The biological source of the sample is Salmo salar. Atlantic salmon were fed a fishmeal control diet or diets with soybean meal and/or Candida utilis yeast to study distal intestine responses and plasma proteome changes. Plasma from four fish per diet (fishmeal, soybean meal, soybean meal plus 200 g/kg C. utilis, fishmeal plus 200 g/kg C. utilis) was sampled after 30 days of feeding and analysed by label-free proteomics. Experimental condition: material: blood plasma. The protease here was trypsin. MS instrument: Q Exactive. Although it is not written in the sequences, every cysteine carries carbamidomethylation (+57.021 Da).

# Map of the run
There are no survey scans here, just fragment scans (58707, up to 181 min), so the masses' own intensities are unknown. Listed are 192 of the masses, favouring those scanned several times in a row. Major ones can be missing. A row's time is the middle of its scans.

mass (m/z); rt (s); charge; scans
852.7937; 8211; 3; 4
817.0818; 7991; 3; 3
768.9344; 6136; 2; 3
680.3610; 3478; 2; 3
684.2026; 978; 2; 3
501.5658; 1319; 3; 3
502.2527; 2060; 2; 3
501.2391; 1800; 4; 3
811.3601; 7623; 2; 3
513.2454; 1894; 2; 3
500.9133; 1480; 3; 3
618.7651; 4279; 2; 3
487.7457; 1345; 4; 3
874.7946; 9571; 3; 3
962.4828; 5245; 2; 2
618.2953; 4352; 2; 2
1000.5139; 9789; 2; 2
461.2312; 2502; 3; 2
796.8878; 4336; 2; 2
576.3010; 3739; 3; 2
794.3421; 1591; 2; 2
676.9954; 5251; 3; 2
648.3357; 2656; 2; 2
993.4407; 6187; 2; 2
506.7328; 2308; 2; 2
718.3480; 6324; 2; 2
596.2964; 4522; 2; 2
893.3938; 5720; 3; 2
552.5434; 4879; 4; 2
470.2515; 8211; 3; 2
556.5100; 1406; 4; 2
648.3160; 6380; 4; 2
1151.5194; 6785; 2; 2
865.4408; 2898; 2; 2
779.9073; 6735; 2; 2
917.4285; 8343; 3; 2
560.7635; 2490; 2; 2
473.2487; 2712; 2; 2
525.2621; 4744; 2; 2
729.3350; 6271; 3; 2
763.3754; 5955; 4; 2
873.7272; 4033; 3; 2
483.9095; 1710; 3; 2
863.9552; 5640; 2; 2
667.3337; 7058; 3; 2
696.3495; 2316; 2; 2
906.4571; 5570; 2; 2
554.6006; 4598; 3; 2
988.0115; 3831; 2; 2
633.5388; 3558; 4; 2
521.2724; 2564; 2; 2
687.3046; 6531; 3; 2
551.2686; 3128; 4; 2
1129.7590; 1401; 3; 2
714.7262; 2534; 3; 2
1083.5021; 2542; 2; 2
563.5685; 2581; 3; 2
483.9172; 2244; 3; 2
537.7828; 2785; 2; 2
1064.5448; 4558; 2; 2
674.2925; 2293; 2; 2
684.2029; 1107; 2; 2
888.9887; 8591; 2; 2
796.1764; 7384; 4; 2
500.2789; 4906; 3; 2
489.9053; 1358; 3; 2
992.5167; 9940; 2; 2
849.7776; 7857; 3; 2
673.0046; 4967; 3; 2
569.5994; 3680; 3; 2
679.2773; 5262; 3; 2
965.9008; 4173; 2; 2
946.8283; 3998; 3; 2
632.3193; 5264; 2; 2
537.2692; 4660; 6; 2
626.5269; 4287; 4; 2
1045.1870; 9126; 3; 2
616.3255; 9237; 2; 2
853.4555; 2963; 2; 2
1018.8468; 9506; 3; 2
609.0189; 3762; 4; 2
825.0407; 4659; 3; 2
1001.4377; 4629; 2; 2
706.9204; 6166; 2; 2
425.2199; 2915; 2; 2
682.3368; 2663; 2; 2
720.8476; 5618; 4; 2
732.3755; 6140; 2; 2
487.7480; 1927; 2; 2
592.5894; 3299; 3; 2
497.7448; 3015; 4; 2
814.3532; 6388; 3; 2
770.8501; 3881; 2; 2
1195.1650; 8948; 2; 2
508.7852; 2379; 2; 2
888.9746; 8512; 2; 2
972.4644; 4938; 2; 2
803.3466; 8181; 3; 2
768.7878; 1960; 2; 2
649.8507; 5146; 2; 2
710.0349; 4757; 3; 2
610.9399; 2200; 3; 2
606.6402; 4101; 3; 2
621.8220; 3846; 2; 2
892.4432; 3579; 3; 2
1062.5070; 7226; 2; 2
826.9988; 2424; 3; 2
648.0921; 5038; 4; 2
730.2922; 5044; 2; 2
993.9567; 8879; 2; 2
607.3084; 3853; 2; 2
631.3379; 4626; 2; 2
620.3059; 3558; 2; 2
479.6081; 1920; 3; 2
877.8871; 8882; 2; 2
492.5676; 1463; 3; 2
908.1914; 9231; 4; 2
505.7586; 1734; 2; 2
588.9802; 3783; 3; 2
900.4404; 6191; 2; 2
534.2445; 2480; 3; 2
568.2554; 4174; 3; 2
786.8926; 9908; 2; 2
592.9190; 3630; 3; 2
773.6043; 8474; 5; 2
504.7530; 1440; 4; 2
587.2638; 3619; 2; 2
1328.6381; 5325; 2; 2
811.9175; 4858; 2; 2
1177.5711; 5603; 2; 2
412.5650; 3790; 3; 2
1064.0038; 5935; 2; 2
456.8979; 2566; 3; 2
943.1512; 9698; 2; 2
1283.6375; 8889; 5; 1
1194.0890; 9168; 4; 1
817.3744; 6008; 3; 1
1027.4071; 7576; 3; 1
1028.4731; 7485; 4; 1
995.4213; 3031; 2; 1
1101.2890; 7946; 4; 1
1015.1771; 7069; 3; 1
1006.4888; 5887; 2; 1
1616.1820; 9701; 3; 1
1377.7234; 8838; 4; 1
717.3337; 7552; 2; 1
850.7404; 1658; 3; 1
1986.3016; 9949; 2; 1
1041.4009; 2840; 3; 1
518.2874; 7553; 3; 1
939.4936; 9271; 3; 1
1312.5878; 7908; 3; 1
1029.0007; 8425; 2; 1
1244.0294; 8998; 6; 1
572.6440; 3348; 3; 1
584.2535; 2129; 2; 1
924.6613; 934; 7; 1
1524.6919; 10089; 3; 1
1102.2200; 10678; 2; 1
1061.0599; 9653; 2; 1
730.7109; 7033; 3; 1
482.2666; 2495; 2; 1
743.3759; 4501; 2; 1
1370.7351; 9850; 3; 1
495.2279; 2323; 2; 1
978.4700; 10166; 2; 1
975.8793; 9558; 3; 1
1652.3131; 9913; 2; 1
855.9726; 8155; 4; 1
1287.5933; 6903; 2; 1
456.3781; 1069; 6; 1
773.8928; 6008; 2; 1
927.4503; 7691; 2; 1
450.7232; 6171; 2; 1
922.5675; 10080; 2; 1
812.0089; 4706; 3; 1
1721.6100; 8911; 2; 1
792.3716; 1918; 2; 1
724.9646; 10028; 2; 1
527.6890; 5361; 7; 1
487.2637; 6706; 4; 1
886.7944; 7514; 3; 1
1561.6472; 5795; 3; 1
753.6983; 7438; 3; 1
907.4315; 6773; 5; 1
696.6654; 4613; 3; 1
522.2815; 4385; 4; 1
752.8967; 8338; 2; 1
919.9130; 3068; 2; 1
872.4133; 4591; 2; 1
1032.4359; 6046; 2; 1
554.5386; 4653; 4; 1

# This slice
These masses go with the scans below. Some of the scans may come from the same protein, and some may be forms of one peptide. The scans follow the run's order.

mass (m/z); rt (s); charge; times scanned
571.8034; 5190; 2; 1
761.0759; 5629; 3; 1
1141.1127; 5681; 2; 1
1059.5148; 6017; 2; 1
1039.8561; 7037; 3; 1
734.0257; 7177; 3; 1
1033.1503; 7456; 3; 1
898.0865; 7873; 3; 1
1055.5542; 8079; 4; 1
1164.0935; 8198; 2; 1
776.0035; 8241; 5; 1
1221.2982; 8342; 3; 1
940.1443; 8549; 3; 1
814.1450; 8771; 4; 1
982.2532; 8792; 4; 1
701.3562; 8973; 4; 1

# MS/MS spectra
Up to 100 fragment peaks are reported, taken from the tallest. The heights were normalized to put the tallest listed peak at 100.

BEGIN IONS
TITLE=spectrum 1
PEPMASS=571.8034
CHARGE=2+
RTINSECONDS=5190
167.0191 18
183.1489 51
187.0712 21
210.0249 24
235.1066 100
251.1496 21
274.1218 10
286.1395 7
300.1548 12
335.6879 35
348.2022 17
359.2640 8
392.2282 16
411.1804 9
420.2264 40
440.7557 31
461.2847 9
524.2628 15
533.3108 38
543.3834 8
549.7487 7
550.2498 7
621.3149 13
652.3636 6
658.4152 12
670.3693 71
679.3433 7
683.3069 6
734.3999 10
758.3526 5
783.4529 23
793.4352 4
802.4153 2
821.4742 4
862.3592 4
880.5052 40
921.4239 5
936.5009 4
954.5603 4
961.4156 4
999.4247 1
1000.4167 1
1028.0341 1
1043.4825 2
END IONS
Assignment: DFPIHLCLK
Assignment confidence: 99%
Other possibilities: none
Source protein: a variant or close relative of Alpha-2-macroglobulin isoform X1 (LOC106612540, A0ABM3FAX4)
Ion assignments: 235.1066: a2, 251.1496: internal-IH, 274.1218: internal-LC, 335.6879: y5^2, 348.2022: internal-PIH, 392.2282: y6^2, 411.1804: internal-HLC, 420.2264: y3, 440.7557: y7^2, 461.2847: internal-PIHL, 524.2628: internal-IHLC, 533.3108: y4, 621.3149: internal-PIHLC, 670.3693: y5, 734.3999: internal-PIHLCL, 783.4529: y6, 880.5052: y7

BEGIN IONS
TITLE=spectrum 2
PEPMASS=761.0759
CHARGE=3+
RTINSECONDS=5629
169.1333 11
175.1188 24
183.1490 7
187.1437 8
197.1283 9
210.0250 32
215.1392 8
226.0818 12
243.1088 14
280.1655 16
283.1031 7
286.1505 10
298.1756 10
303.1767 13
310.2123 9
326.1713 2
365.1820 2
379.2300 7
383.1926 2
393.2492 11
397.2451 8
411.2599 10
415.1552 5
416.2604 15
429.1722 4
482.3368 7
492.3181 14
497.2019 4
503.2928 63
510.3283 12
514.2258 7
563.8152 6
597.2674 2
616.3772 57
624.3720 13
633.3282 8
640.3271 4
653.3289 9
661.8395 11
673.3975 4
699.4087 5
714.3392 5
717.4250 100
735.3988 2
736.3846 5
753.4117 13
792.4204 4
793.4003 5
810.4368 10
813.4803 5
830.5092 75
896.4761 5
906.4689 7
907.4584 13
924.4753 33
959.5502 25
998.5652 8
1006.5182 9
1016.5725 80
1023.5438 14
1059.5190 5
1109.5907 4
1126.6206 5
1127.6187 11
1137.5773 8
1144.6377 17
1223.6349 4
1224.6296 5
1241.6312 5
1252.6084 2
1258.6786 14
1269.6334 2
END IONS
Assignment: LPVTVNEGNVNQGELTLSLQR
Assignment confidence: 99%
Other possibilities: none
Source protein: a variant or close relative of Alpha-2-macroglobulin isoform X1 (LOC106612540, A0ABM3FAX4)
Ion assignments: 169.1333: internal-PV-CO, 175.1188: y1, 183.1490: a2, 187.1437: internal-LT-CO, 197.1283: internal-PV, 215.1392: internal-LT, 243.1088: internal-NQ, 280.1655: internal-PVT-H2O, 286.1505: y2-NH3, 298.1756: internal-PVT, 303.1767: y2, 310.2123: b3, 393.2492: b4-H2O, 397.2451: internal-PVTV, 411.2599: b4, 415.1552: internal-NEGN, 416.2604: y3, 429.1722: internal-NQGE, 482.3368: a5, 492.3181: b5-H2O, 503.2928: y4, 510.3283: b5, 563.8152: y10-H2O^2, 616.3772: y5, 624.3720: b6, 640.3271: internal-PVTVNE, 699.4087: y6-H2O, 717.4250: y6, 735.3988: b7-H2O, 753.4117: b7, 792.4204: b8-H2O, 793.4003: b8-NH3, 810.4368: b8, 813.4803: y7-NH3, 830.5092: y7, 906.4689: b9-H2O, 907.4584: b9-NH3, 924.4753: b9, 959.5502: y8, 998.5652: y9-H2O, 1006.5182: b10-NH3, 1016.5725: y9, 1023.5438: b10, 1109.5907: a11, 1126.6206: y10-H2O, 1137.5773: b11, 1144.6377: y10, 1258.6786: y11

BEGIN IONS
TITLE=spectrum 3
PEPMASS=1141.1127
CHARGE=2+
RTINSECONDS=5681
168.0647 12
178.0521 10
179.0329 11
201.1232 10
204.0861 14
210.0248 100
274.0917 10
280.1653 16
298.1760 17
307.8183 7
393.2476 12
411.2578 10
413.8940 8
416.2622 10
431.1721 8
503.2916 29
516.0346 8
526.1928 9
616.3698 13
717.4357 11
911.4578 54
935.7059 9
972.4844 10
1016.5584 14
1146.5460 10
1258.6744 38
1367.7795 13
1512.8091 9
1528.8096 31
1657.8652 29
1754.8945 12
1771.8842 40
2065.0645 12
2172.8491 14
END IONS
Same neutral mass as scan 2, in a different charge state. Recurring here: that scan's b4, y3, y4, y5, y6, y9 and y11.
Assignment: LPVTVNEGNVNQGELTLSLQR
Assignment confidence: 99%
Other possibilities: none
Source protein: a variant or close relative of Alpha-2-macroglobulin isoform X1 (LOC106612540, A0ABM3FAX4)
Ion assignments: 201.1232: internal-VT, 280.1653: internal-PVT-H2O, 298.1760: internal-PVT, 393.2476: b4-H2O, 411.2578: b4, 416.2622: y3, 503.2916: y4, 616.3698: y5, 717.4357: y6, 1016.5584: y9, 1258.6744: y11, 1528.8096: y14, 1657.8652: y15, 1754.8945: y16-NH3, 1771.8842: y16

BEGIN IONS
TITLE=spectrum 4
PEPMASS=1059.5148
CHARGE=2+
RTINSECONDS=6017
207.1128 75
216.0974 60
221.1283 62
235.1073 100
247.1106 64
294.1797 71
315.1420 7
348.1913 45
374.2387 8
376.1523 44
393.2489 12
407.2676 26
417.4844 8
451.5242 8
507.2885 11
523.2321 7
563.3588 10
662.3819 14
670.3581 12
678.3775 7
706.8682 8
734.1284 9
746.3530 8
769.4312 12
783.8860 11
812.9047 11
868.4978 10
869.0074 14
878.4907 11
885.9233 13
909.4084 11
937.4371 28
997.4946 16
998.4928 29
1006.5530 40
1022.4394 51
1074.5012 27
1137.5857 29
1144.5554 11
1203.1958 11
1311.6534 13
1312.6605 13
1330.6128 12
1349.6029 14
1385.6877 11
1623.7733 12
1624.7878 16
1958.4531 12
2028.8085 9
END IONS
Assignment: SFLFGPNNDKNDVYNVFK
Assignment confidence: 99%
Other possibilities: none
Source protein: a variant or close relative of Alpha-2-macroglobulin isoform X1 (LOC106612540, A0ABM3FAX4)
Ion assignments: 207.1128: a2, 235.1073: b2, 294.1797: y2, 348.1913: b3, 393.2489: y3, 507.2885: y4, 670.3581: y5, 746.3530: b7-NH3, 769.4312: y6, 783.8860: y13^2, 885.9233: y15^2, 998.4928: y8, 1349.6029: b12, 1623.7733: y14, 1624.7878: y14+i

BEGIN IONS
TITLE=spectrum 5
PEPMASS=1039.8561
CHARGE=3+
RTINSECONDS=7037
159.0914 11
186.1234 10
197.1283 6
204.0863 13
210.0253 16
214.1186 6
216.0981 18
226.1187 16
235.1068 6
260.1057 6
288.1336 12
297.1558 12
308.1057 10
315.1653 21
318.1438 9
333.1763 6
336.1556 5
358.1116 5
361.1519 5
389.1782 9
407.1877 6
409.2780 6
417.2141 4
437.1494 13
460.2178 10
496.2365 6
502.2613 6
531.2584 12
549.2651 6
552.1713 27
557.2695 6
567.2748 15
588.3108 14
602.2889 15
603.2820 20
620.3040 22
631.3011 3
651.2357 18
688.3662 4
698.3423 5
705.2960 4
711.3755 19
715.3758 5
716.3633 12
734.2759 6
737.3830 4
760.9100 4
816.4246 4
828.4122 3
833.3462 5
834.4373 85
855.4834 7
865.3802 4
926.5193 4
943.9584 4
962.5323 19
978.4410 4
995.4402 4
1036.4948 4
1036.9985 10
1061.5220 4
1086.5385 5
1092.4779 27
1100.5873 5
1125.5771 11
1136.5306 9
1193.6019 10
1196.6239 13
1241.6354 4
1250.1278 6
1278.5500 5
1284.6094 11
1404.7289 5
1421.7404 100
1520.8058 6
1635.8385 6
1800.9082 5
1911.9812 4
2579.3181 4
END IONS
Assignment: ASFTNVIITVCFEDVPQAYKPGIAYEGK
Assignment confidence: 99%
Other possibilities: none
Source protein: a variant or close relative of Alpha-2-macroglobulin isoform X1 (LOC106612540, A0ABM3FAX4)
Ion assignments: 186.1234: y2-H2O, 197.1283: internal-VP, 214.1186: internal-NV, 216.0981: internal-TN, 226.1187: internal-PQ, 235.1068: internal-SF, 260.1057: internal-VC, 288.1336: b3-H2O, 297.1558: internal-PQA, 308.1057: internal-CF, 315.1653: y3-H2O, 318.1438: internal-SFT-H2O, 333.1763: y3, 336.1556: internal-SFT, 361.1519: internal-TVC, 389.1782: b4-H2O, 407.1877: b4, 437.1494: internal-CFE, 460.2178: internal-PQAY, 496.2365: y4, 549.2651: y5-H2O, 552.1713: internal-CFED, 567.2748: y5, 588.3108: internal-PQAYK, 602.2889: b6-H2O, 603.2820: b6-NH3, 620.3040: b6, 711.3755: y13^2, 715.3758: b7-H2O, 716.3633: b7-NH3, 737.3830: y7, 760.9100: y14^2, 816.4246: y8-H2O, 834.4373: y8, 962.5323: y9, 1036.4948: y18^2, 1036.9985: y18^2+i, 1125.5771: y10, 1196.6239: y11, 1404.7289: y13-NH3, 1421.7404: y13, 1520.8058: y14, 1635.8385: y15, 2579.3181: y23-H2O

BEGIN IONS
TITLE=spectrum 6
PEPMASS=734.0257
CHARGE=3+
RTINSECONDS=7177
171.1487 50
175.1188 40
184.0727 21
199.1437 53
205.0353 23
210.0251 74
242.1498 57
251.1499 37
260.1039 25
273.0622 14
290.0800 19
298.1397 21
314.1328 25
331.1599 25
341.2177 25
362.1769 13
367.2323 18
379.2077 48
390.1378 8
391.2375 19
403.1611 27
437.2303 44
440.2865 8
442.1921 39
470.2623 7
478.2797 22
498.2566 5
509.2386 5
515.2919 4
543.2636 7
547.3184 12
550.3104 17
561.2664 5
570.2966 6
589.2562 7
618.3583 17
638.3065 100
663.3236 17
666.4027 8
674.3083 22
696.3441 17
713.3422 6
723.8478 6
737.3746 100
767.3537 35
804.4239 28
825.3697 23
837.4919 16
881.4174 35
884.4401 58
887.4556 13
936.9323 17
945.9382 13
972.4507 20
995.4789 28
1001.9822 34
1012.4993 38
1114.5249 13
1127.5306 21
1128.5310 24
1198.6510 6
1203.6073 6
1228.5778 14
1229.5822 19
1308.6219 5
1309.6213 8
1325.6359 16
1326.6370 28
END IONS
Assignment: LHWLFESSNICELYLM(+15.99)K via the M+1 peak
Assignment confidence: 65%
Other possibilities: none
Source protein: a variant or close relative of Alpha-2-macroglobulin isoform X1 (LOC106612540, A0ABM3FAX4), if the peptide is right
Ion assignments: 251.1499: b2, 437.2303: b3, 543.2636: y8^2, 550.3104: b4, 570.2966: y4, 825.3697: y13^2, 972.4507: y7, 1114.5249: b9

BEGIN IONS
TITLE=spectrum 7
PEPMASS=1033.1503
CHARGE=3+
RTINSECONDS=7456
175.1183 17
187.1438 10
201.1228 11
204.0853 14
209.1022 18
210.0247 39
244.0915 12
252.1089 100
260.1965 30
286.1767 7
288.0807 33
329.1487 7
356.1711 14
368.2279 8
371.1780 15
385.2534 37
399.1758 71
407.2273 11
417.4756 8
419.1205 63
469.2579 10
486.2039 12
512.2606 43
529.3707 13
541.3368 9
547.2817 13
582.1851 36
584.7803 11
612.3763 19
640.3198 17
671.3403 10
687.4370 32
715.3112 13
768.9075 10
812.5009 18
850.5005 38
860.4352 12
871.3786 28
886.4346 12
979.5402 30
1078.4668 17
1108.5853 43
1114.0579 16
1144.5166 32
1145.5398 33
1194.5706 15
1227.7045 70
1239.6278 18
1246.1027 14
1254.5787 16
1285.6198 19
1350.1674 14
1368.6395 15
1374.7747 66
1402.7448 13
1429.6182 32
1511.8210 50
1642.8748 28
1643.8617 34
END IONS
Assignment: FGLNESKFDDFEVEAEMEEYGTGVILK via the M+1 peak
Assignment confidence: 90%
Other possibilities: none
Source protein: a variant or close relative of Alpha-2-macroglobulin isoform X1 (LOC106612540, A0ABM3FAX4)
Ion assignments: 187.1438: y3^2, 260.1965: y2, 529.3707: y5, 687.4370: y7, 715.3112: b12^2, 850.5005: y8, 979.5402: y9, 1108.5853: y10, 1239.6278: y11, 1429.6182: b12

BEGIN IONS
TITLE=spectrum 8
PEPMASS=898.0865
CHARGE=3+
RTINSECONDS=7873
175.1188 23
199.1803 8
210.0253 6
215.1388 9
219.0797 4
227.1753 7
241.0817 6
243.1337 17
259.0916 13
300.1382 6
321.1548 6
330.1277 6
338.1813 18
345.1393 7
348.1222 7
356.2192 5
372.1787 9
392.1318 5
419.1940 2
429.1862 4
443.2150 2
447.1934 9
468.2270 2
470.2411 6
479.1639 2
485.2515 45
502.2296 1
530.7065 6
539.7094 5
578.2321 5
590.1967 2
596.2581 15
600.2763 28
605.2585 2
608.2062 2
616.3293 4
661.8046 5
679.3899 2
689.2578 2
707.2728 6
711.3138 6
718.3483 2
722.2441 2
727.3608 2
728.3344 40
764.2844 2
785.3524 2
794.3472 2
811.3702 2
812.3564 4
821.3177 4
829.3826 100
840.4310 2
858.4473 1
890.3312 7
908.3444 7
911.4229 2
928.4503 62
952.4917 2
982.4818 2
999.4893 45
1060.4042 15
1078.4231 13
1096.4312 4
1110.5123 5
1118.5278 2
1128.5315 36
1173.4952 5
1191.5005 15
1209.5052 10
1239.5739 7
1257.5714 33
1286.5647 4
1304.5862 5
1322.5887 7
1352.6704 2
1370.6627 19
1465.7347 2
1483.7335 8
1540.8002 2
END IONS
Assignment: VSMEMEGGSSTILLEEAVTQDFYR
Assignment confidence: 99%
Other possibilities: none
Source protein: a variant or close relative of Alpha-2-macroglobulin isoform X1 (LOC106612540, A0ABM3FAX4)
Ion assignments: 175.1188: y1, 199.1803: internal-IL-CO, 215.1388: internal-TI, 219.0797: internal-SM, 227.1753: internal-IL, 241.0817: internal-EE-H2O, 243.1337: y3^2, 259.0916: internal-EE, 300.1382: b3-H2O, 321.1548: y2-NH3, 330.1277: internal-EEA, 338.1813: y2, 345.1393: internal-TQD, 348.1222: internal-SME, 356.2192: internal-LLE, 372.1787: internal-LEE, 392.1318: internal-MEM, 419.1940: a4, 429.1862: b4-H2O, 443.2150: internal-LEEA, 447.1934: b4, 468.2270: y3-NH3, 479.1639: internal-SMEM, 485.2515: y3, 578.2321: b5, 600.2763: y4, 689.2578: b6-H2O, 707.2728: b6, 711.3138: y5-NH3, 728.3344: y5, 764.2844: b7, 811.3702: y6-H2O, 812.3564: y6-NH3, 821.3177: b8, 829.3826: y6, 840.4310: y14-H2O^2, 890.3312: b9-H2O, 908.3444: b9, 911.4229: y7-NH3, 928.4503: y7, 999.4893: y8, 1078.4231: b11-H2O, 1096.4312: b11, 1110.5123: y9-H2O, 1128.5315: y9, 1191.5005: b12-H2O, 1209.5052: b12, 1239.5739: y10-H2O, 1257.5714: y10, 1304.5862: b13-H2O, 1322.5887: b13, 1370.6627: y11, 1465.7347: y12-H2O, 1483.7335: y12

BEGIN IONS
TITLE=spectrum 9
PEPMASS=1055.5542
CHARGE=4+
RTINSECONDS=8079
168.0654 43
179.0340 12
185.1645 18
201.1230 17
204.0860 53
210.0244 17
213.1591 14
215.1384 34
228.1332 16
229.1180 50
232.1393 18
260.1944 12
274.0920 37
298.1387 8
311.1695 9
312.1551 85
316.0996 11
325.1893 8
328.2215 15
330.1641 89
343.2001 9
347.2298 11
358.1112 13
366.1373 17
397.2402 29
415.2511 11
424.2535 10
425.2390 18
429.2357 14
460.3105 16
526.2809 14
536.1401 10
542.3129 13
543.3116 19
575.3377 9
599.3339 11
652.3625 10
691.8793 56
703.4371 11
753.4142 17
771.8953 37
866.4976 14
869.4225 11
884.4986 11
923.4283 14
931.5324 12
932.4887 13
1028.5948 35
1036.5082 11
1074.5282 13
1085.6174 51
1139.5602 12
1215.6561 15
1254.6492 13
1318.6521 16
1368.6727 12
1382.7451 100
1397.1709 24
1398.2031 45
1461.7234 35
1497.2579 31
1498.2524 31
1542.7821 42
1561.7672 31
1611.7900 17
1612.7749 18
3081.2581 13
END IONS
Assignment: IDTIVQTLLVEAEGTQETVSHNALLCPAEGPVEKDISLK via the M+1 peak
Assignment confidence: 95%
Other possibilities: none
Source protein: a variant or close relative of Alpha-2-macroglobulin isoform X1 (LOC106612540, A0ABM3FAX4)
Ion assignments: 185.1645: internal-IV-CO, 201.1230: a2, 213.1591: internal-IV, 215.1384: internal-TI, 228.1332: internal-VQ, 229.1180: b2, 260.1944: y2, 298.1387: internal-PAE, 312.1551: b3-H2O, 328.2215: internal-TLL, 330.1641: b3, 347.2298: y3, 425.2390: b4-H2O, 429.2357: y12^3, 460.3105: y4, 542.3129: b5, 543.3116: y10^2, 575.3377: y5, 652.3625: b6-H2O, 691.8793: y13^2, 703.4371: y6, 753.4142: b7-H2O, 771.8953: y14^2, 866.4976: b8-H2O, 884.4986: b8, 931.5324: y8, 1028.5948: y9, 1074.5282: y30^3, 1085.6174: y10, 1368.6727: y25^2, 1382.7451: y13, 1461.7234: y27^2, 1497.2579: y28^2, 1542.7821: y14, 1561.7672: y29^2

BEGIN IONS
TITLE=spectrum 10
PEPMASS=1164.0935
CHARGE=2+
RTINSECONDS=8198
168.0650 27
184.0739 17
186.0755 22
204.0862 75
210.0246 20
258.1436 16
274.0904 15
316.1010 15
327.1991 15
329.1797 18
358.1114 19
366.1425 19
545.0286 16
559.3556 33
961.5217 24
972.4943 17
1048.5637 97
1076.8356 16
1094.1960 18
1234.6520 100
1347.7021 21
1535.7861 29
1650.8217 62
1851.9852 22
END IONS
Assignment: GIASFSLDTSLWSSESVSLLAR via the M+1 peak
Assignment confidence: 90%
Other possibilities: none
Source protein: a variant or close relative of Alpha-2-macroglobulin isoform X1 (LOC106612540, A0ABM3FAX4)
Ion assignments: 329.1797: b4, 559.3556: y5, 961.5217: y9, 1048.5637: y10, 1234.6520: y11, 1347.7021: y12, 1535.7861: y14, 1650.8217: y15

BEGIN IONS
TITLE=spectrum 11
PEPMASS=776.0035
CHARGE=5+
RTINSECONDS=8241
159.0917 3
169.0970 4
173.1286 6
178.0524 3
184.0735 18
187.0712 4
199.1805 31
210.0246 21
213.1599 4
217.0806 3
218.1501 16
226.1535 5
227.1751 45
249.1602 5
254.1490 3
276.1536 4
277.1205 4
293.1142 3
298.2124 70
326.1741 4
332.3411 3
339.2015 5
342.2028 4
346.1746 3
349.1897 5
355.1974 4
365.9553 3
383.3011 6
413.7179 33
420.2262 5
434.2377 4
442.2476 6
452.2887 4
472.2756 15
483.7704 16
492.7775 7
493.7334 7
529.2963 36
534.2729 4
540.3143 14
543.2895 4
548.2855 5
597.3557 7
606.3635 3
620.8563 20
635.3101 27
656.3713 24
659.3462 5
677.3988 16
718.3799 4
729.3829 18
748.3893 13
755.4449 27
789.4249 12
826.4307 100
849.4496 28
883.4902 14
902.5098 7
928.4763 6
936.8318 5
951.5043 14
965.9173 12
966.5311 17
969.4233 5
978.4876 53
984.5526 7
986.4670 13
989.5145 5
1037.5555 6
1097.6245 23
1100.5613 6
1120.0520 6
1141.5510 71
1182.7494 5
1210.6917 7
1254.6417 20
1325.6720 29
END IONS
Assignment: GRIDTIVQTLLVEAEGTQETVSHNALLCPAEGPVEK via the M+1 peak
Assignment confidence: 85%
Other possibilities: none
Source protein: a variant or close relative of Alpha-2-macroglobulin isoform X1 (LOC106612540, A0ABM3FAX4)
Ion assignments: 254.1490: internal-GPV, 276.1536: y2, 298.2124: internal-ALL, 342.2028: internal-LVE, 413.7179: y8^2, 442.2476: b4, 472.2756: y4, 483.7704: b9-H2O^2, 492.7775: b9^2, 493.7334: y9^2, 529.2963: y5, 540.3143: b10-H2O^2, 543.2895: b5, 597.3557: b11-NH3^2, 656.3713: b6, 729.3829: y7, 755.4449: b7, 826.4307: y8, 883.4902: b8, 966.5311: b9-H2O, 969.4233: y9-NH3, 984.5526: b9, 986.4670: y9, 1097.6245: b10, 1210.6917: b11

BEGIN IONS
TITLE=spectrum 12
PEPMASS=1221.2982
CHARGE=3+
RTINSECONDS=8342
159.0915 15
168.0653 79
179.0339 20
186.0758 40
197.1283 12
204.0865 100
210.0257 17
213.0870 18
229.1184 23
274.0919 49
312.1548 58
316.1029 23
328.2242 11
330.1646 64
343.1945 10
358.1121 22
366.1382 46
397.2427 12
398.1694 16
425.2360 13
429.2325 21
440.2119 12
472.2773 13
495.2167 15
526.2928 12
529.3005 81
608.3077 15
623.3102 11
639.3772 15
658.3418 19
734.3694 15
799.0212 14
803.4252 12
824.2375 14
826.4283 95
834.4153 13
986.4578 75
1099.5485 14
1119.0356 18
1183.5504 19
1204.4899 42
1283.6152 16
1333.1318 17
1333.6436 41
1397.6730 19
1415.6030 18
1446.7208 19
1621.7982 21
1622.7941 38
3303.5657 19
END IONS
Assignment: IDTIVQTLLVEAEGTQETVSHNALLCPAEGPVEK
Assignment confidence: 90%
Other possibilities: none
Source protein: a variant or close relative of Alpha-2-macroglobulin isoform X1 (LOC106612540, A0ABM3FAX4)
Ion assignments: 229.1184: b2, 312.1548: b3-H2O, 328.2242: internal-TLL, 330.1646: b3, 343.1945: internal-QTL, 425.2360: b4-H2O, 429.2325: internal-DTIV, 472.2773: y4, 529.3005: y5, 658.3418: y6, 826.4283: y8, 986.4578: y9, 1099.5485: y10, 1119.0356: y21^2, 1183.5504: y22^2, 1283.6152: y24^2, 1333.1318: y25^2, 1333.6436: y25^2+i, 1621.7982: y15, 1622.7941: y15+i

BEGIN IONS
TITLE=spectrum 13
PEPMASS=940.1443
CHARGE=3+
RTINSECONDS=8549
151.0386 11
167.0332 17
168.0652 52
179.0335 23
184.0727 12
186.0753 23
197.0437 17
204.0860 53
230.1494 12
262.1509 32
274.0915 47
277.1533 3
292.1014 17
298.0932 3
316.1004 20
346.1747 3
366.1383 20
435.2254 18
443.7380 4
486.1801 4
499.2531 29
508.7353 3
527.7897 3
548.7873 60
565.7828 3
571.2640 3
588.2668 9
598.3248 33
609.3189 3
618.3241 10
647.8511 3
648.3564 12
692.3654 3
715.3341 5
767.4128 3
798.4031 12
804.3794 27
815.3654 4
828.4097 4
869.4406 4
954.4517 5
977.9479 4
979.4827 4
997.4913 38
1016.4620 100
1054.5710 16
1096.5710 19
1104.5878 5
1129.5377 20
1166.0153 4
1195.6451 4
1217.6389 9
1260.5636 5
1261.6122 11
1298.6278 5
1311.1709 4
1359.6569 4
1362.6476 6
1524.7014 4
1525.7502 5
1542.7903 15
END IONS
Assignment: M(+15.99)PELTPLAQVVVYTMLPDGEAVADSR
Assignment confidence: 90%
Other possibilities: none
Source protein: a variant or close relative of Alpha-2-macroglobulin isoform X1 (LOC106612540, A0ABM3FAX4)
Ion assignments: 262.1509: y2, 508.7353: y10^2, 588.2668: b5, 618.3241: y6, 798.4031: b7, 804.3794: y8, 869.4406: b8, 979.4827: b9-H2O, 997.4913: b9, 1016.4620: y10, 1096.5710: b10, 1129.5377: y11, 1195.6451: b11, 1524.7014: y14

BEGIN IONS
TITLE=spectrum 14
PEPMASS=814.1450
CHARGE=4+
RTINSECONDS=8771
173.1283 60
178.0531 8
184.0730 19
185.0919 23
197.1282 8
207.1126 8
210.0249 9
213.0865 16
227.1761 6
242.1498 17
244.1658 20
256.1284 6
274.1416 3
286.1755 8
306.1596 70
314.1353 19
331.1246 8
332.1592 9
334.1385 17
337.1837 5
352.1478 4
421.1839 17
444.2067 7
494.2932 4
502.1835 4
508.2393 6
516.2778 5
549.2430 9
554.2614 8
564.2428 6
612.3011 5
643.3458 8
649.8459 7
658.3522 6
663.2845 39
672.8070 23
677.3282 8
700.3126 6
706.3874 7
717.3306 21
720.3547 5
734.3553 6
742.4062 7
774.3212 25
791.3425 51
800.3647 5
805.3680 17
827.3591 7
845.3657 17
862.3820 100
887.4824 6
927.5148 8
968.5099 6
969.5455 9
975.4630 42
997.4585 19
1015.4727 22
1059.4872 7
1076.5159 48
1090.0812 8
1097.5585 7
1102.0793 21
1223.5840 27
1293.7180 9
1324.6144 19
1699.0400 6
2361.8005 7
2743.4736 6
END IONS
Assignment: AAVSDQLDNTYTTALLSYTFTLAQNQDMR via the M+2 peak
Assignment confidence: 99%
Other possibilities: none
Source protein: a variant or close relative of Alpha-2-macroglobulin isoform X1 (LOC106612540, A0ABM3FAX4)
Ion assignments: 227.1761: internal-LL, 242.1498: b3, 286.1755: internal-TAL, 306.1596: y2, 331.1246: internal-SDQ, 334.1385: internal-SYT-H2O, 352.1478: internal-SYT, 421.1839: y3, 444.2067: b5, 549.2430: y4, 554.2614: b6-H2O, 612.3011: y10^2, 663.2845: y5, 774.3212: y6-NH3, 791.3425: y6, 800.3647: b8, 845.3657: y7-NH3, 862.3820: y7, 975.4630: y8, 997.4585: b10-H2O, 1015.4727: b10, 1059.4872: y9-NH3, 1076.5159: y9, 1223.5840: y10, 1324.6144: y11

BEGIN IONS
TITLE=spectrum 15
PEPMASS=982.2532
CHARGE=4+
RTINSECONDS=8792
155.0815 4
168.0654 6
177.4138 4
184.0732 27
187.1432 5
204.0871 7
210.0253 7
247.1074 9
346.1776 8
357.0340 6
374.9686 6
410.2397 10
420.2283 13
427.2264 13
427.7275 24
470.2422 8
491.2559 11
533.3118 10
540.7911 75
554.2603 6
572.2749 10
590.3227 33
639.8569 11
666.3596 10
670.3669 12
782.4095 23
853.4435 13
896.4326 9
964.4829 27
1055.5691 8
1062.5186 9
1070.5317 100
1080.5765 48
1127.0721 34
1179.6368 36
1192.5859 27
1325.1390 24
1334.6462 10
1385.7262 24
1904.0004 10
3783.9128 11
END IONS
Against scan 1, the neutral mass is about 2783.39 Da heavier. Recurring here: scan 1's y3, y4 and y5.
Assignment: MPELTPLAQVVVYTMLPDGEAVADSRDFPIHLCLK
Assignment confidence: 70%
Other possibilities: PMELTPLAQVVVYTMLPDGEAVADSRDFPIHLCLK (confidence 20%)
The order of two neighbouring residues is in doubt.
Source protein: a variant or close relative of Alpha-2-macroglobulin isoform X1 (LOC106612540, A0ABM3FAX4), if the peptide is right
Ion assignments for the first candidate: 346.1776: internal-TML, 410.2397: internal-PLAQ, 420.2283: y3, 533.3118: y4, 554.2603: b5-H2O, 572.2749: b5, 670.3669: y5, 782.4095: b7, 853.4435: b8, 964.4829: y17^2, 1070.5317: y19^2, 1080.5765: b10, 1127.0721: y20^2, 1179.6368: b11, 1192.5859: y21^2, 1385.7262: y11

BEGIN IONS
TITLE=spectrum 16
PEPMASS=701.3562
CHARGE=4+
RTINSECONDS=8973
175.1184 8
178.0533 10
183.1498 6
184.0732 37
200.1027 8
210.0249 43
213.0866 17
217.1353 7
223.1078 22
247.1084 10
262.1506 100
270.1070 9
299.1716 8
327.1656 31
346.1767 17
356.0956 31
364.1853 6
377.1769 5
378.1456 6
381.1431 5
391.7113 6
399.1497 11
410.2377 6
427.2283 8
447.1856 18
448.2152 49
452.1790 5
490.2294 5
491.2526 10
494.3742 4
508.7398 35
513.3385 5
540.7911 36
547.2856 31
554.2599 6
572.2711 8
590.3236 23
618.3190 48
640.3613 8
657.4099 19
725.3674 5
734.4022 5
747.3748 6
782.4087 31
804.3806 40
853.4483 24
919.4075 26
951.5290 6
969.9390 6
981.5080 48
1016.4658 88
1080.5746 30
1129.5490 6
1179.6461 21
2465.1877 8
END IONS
Against scan 13, the neutral mass is about 16.02 Da lighter. Recurring here: scan 13's y2, y6, y8, y10, y10^2 and y11. Shifted by that mass: that scan's b10 to 1080.5746, b11 to 1179.6461.
Assignment: MPELTPLAQVVVYTMLPDGEAVADSR
Assignment confidence: 95%
Other possibilities: none
Source protein: a variant or close relative of Alpha-2-macroglobulin isoform X1 (LOC106612540, A0ABM3FAX4)
Ion assignments: 175.1184: y1, 200.1027: internal-AQ, 213.0866: internal-PD, 262.1506: y2, 270.1070: internal-PDG, 299.1716: internal-AQV, 346.1767: internal-TML, 364.1853: internal-VYT, 377.1769: y3, 399.1497: internal-PDGE, 410.2377: internal-PLAQ, 448.2152: y4, 508.7398: y10^2, 547.2856: y5, 554.2599: b5-H2O, 572.2711: b5, 618.3190: y6, 782.4087: b7, 804.3806: y8, 853.4483: b8, 919.4075: y9, 981.5080: b9, 1016.4658: y10, 1080.5746: b10, 1129.5490: y11, 1179.6461: b11

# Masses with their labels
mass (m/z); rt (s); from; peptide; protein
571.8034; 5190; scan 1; DFPIHLCLK; a variant or close relative of Alpha-2-macroglobulin isoform X1 (A0ABM3FAX4)
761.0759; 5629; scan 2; LPVTVNEGNVNQGELTLSLQR; a variant or close relative of Alpha-2-macroglobulin isoform X1 (A0ABM3FAX4)
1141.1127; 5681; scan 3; LPVTVNEGNVNQGELTLSLQR; a variant or close relative of Alpha-2-macroglobulin isoform X1 (A0ABM3FAX4)
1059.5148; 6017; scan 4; SFLFGPNNDKNDVYNVFK; a variant or close relative of Alpha-2-macroglobulin isoform X1 (A0ABM3FAX4)
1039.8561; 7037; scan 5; ASFTNVIITVCFEDVPQAYKPGIAYEGK; a variant or close relative of Alpha-2-macroglobulin isoform X1 (A0ABM3FAX4)
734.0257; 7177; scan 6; LHWLFESSNICELYLM(+15.99)K via the M+1 peak (uncertain); a variant or close relative of Alpha-2-macroglobulin isoform X1 (A0ABM3FAX4), if the peptide is right
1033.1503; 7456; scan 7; FGLNESKFDDFEVEAEMEEYGTGVILK via the M+1 peak; a variant or close relative of Alpha-2-macroglobulin isoform X1 (A0ABM3FAX4)
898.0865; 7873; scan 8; VSMEMEGGSSTILLEEAVTQDFYR; a variant or close relative of Alpha-2-macroglobulin isoform X1 (A0ABM3FAX4)
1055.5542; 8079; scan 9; IDTIVQTLLVEAEGTQETVSHNALLCPAEGPVEKDISLK via the M+1 peak; a variant or close relative of Alpha-2-macroglobulin isoform X1 (A0ABM3FAX4)
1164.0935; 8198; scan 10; GIASFSLDTSLWSSESVSLLAR via the M+1 peak; a variant or close relative of Alpha-2-macroglobulin isoform X1 (A0ABM3FAX4)
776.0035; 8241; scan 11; GRIDTIVQTLLVEAEGTQETVSHNALLCPAEGPVEK via the M+1 peak; a variant or close relative of Alpha-2-macroglobulin isoform X1 (A0ABM3FAX4)
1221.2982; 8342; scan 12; IDTIVQTLLVEAEGTQETVSHNALLCPAEGPVEK; a variant or close relative of Alpha-2-macroglobulin isoform X1 (A0ABM3FAX4)
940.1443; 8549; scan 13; M(+15.99)PELTPLAQVVVYTMLPDGEAVADSR; a variant or close relative of Alpha-2-macroglobulin isoform X1 (A0ABM3FAX4)
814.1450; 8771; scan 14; AAVSDQLDNTYTTALLSYTFTLAQNQDMR via the M+2 peak; a variant or close relative of Alpha-2-macroglobulin isoform X1 (A0ABM3FAX4)
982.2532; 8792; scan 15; MPELTPLAQVVVYTMLPDGEAVADSRDFPIHLCLK (uncertain); a variant or close relative of Alpha-2-macroglobulin isoform X1 (A0ABM3FAX4), if the peptide is right
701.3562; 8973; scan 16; MPELTPLAQVVVYTMLPDGEAVADSR; a variant or close relative of Alpha-2-macroglobulin isoform X1 (A0ABM3FAX4)

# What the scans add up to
- Scans 1, 2, 3, 4, 5, 7, 8, 9, 10, 11, 12, 13, 14 and 16: 12 peptides of Alpha-2-macroglobulin isoform X1 (LOC106612540, A0ABM3FAX4) or of its close relatives. Scans 6 and 15 may belong here too.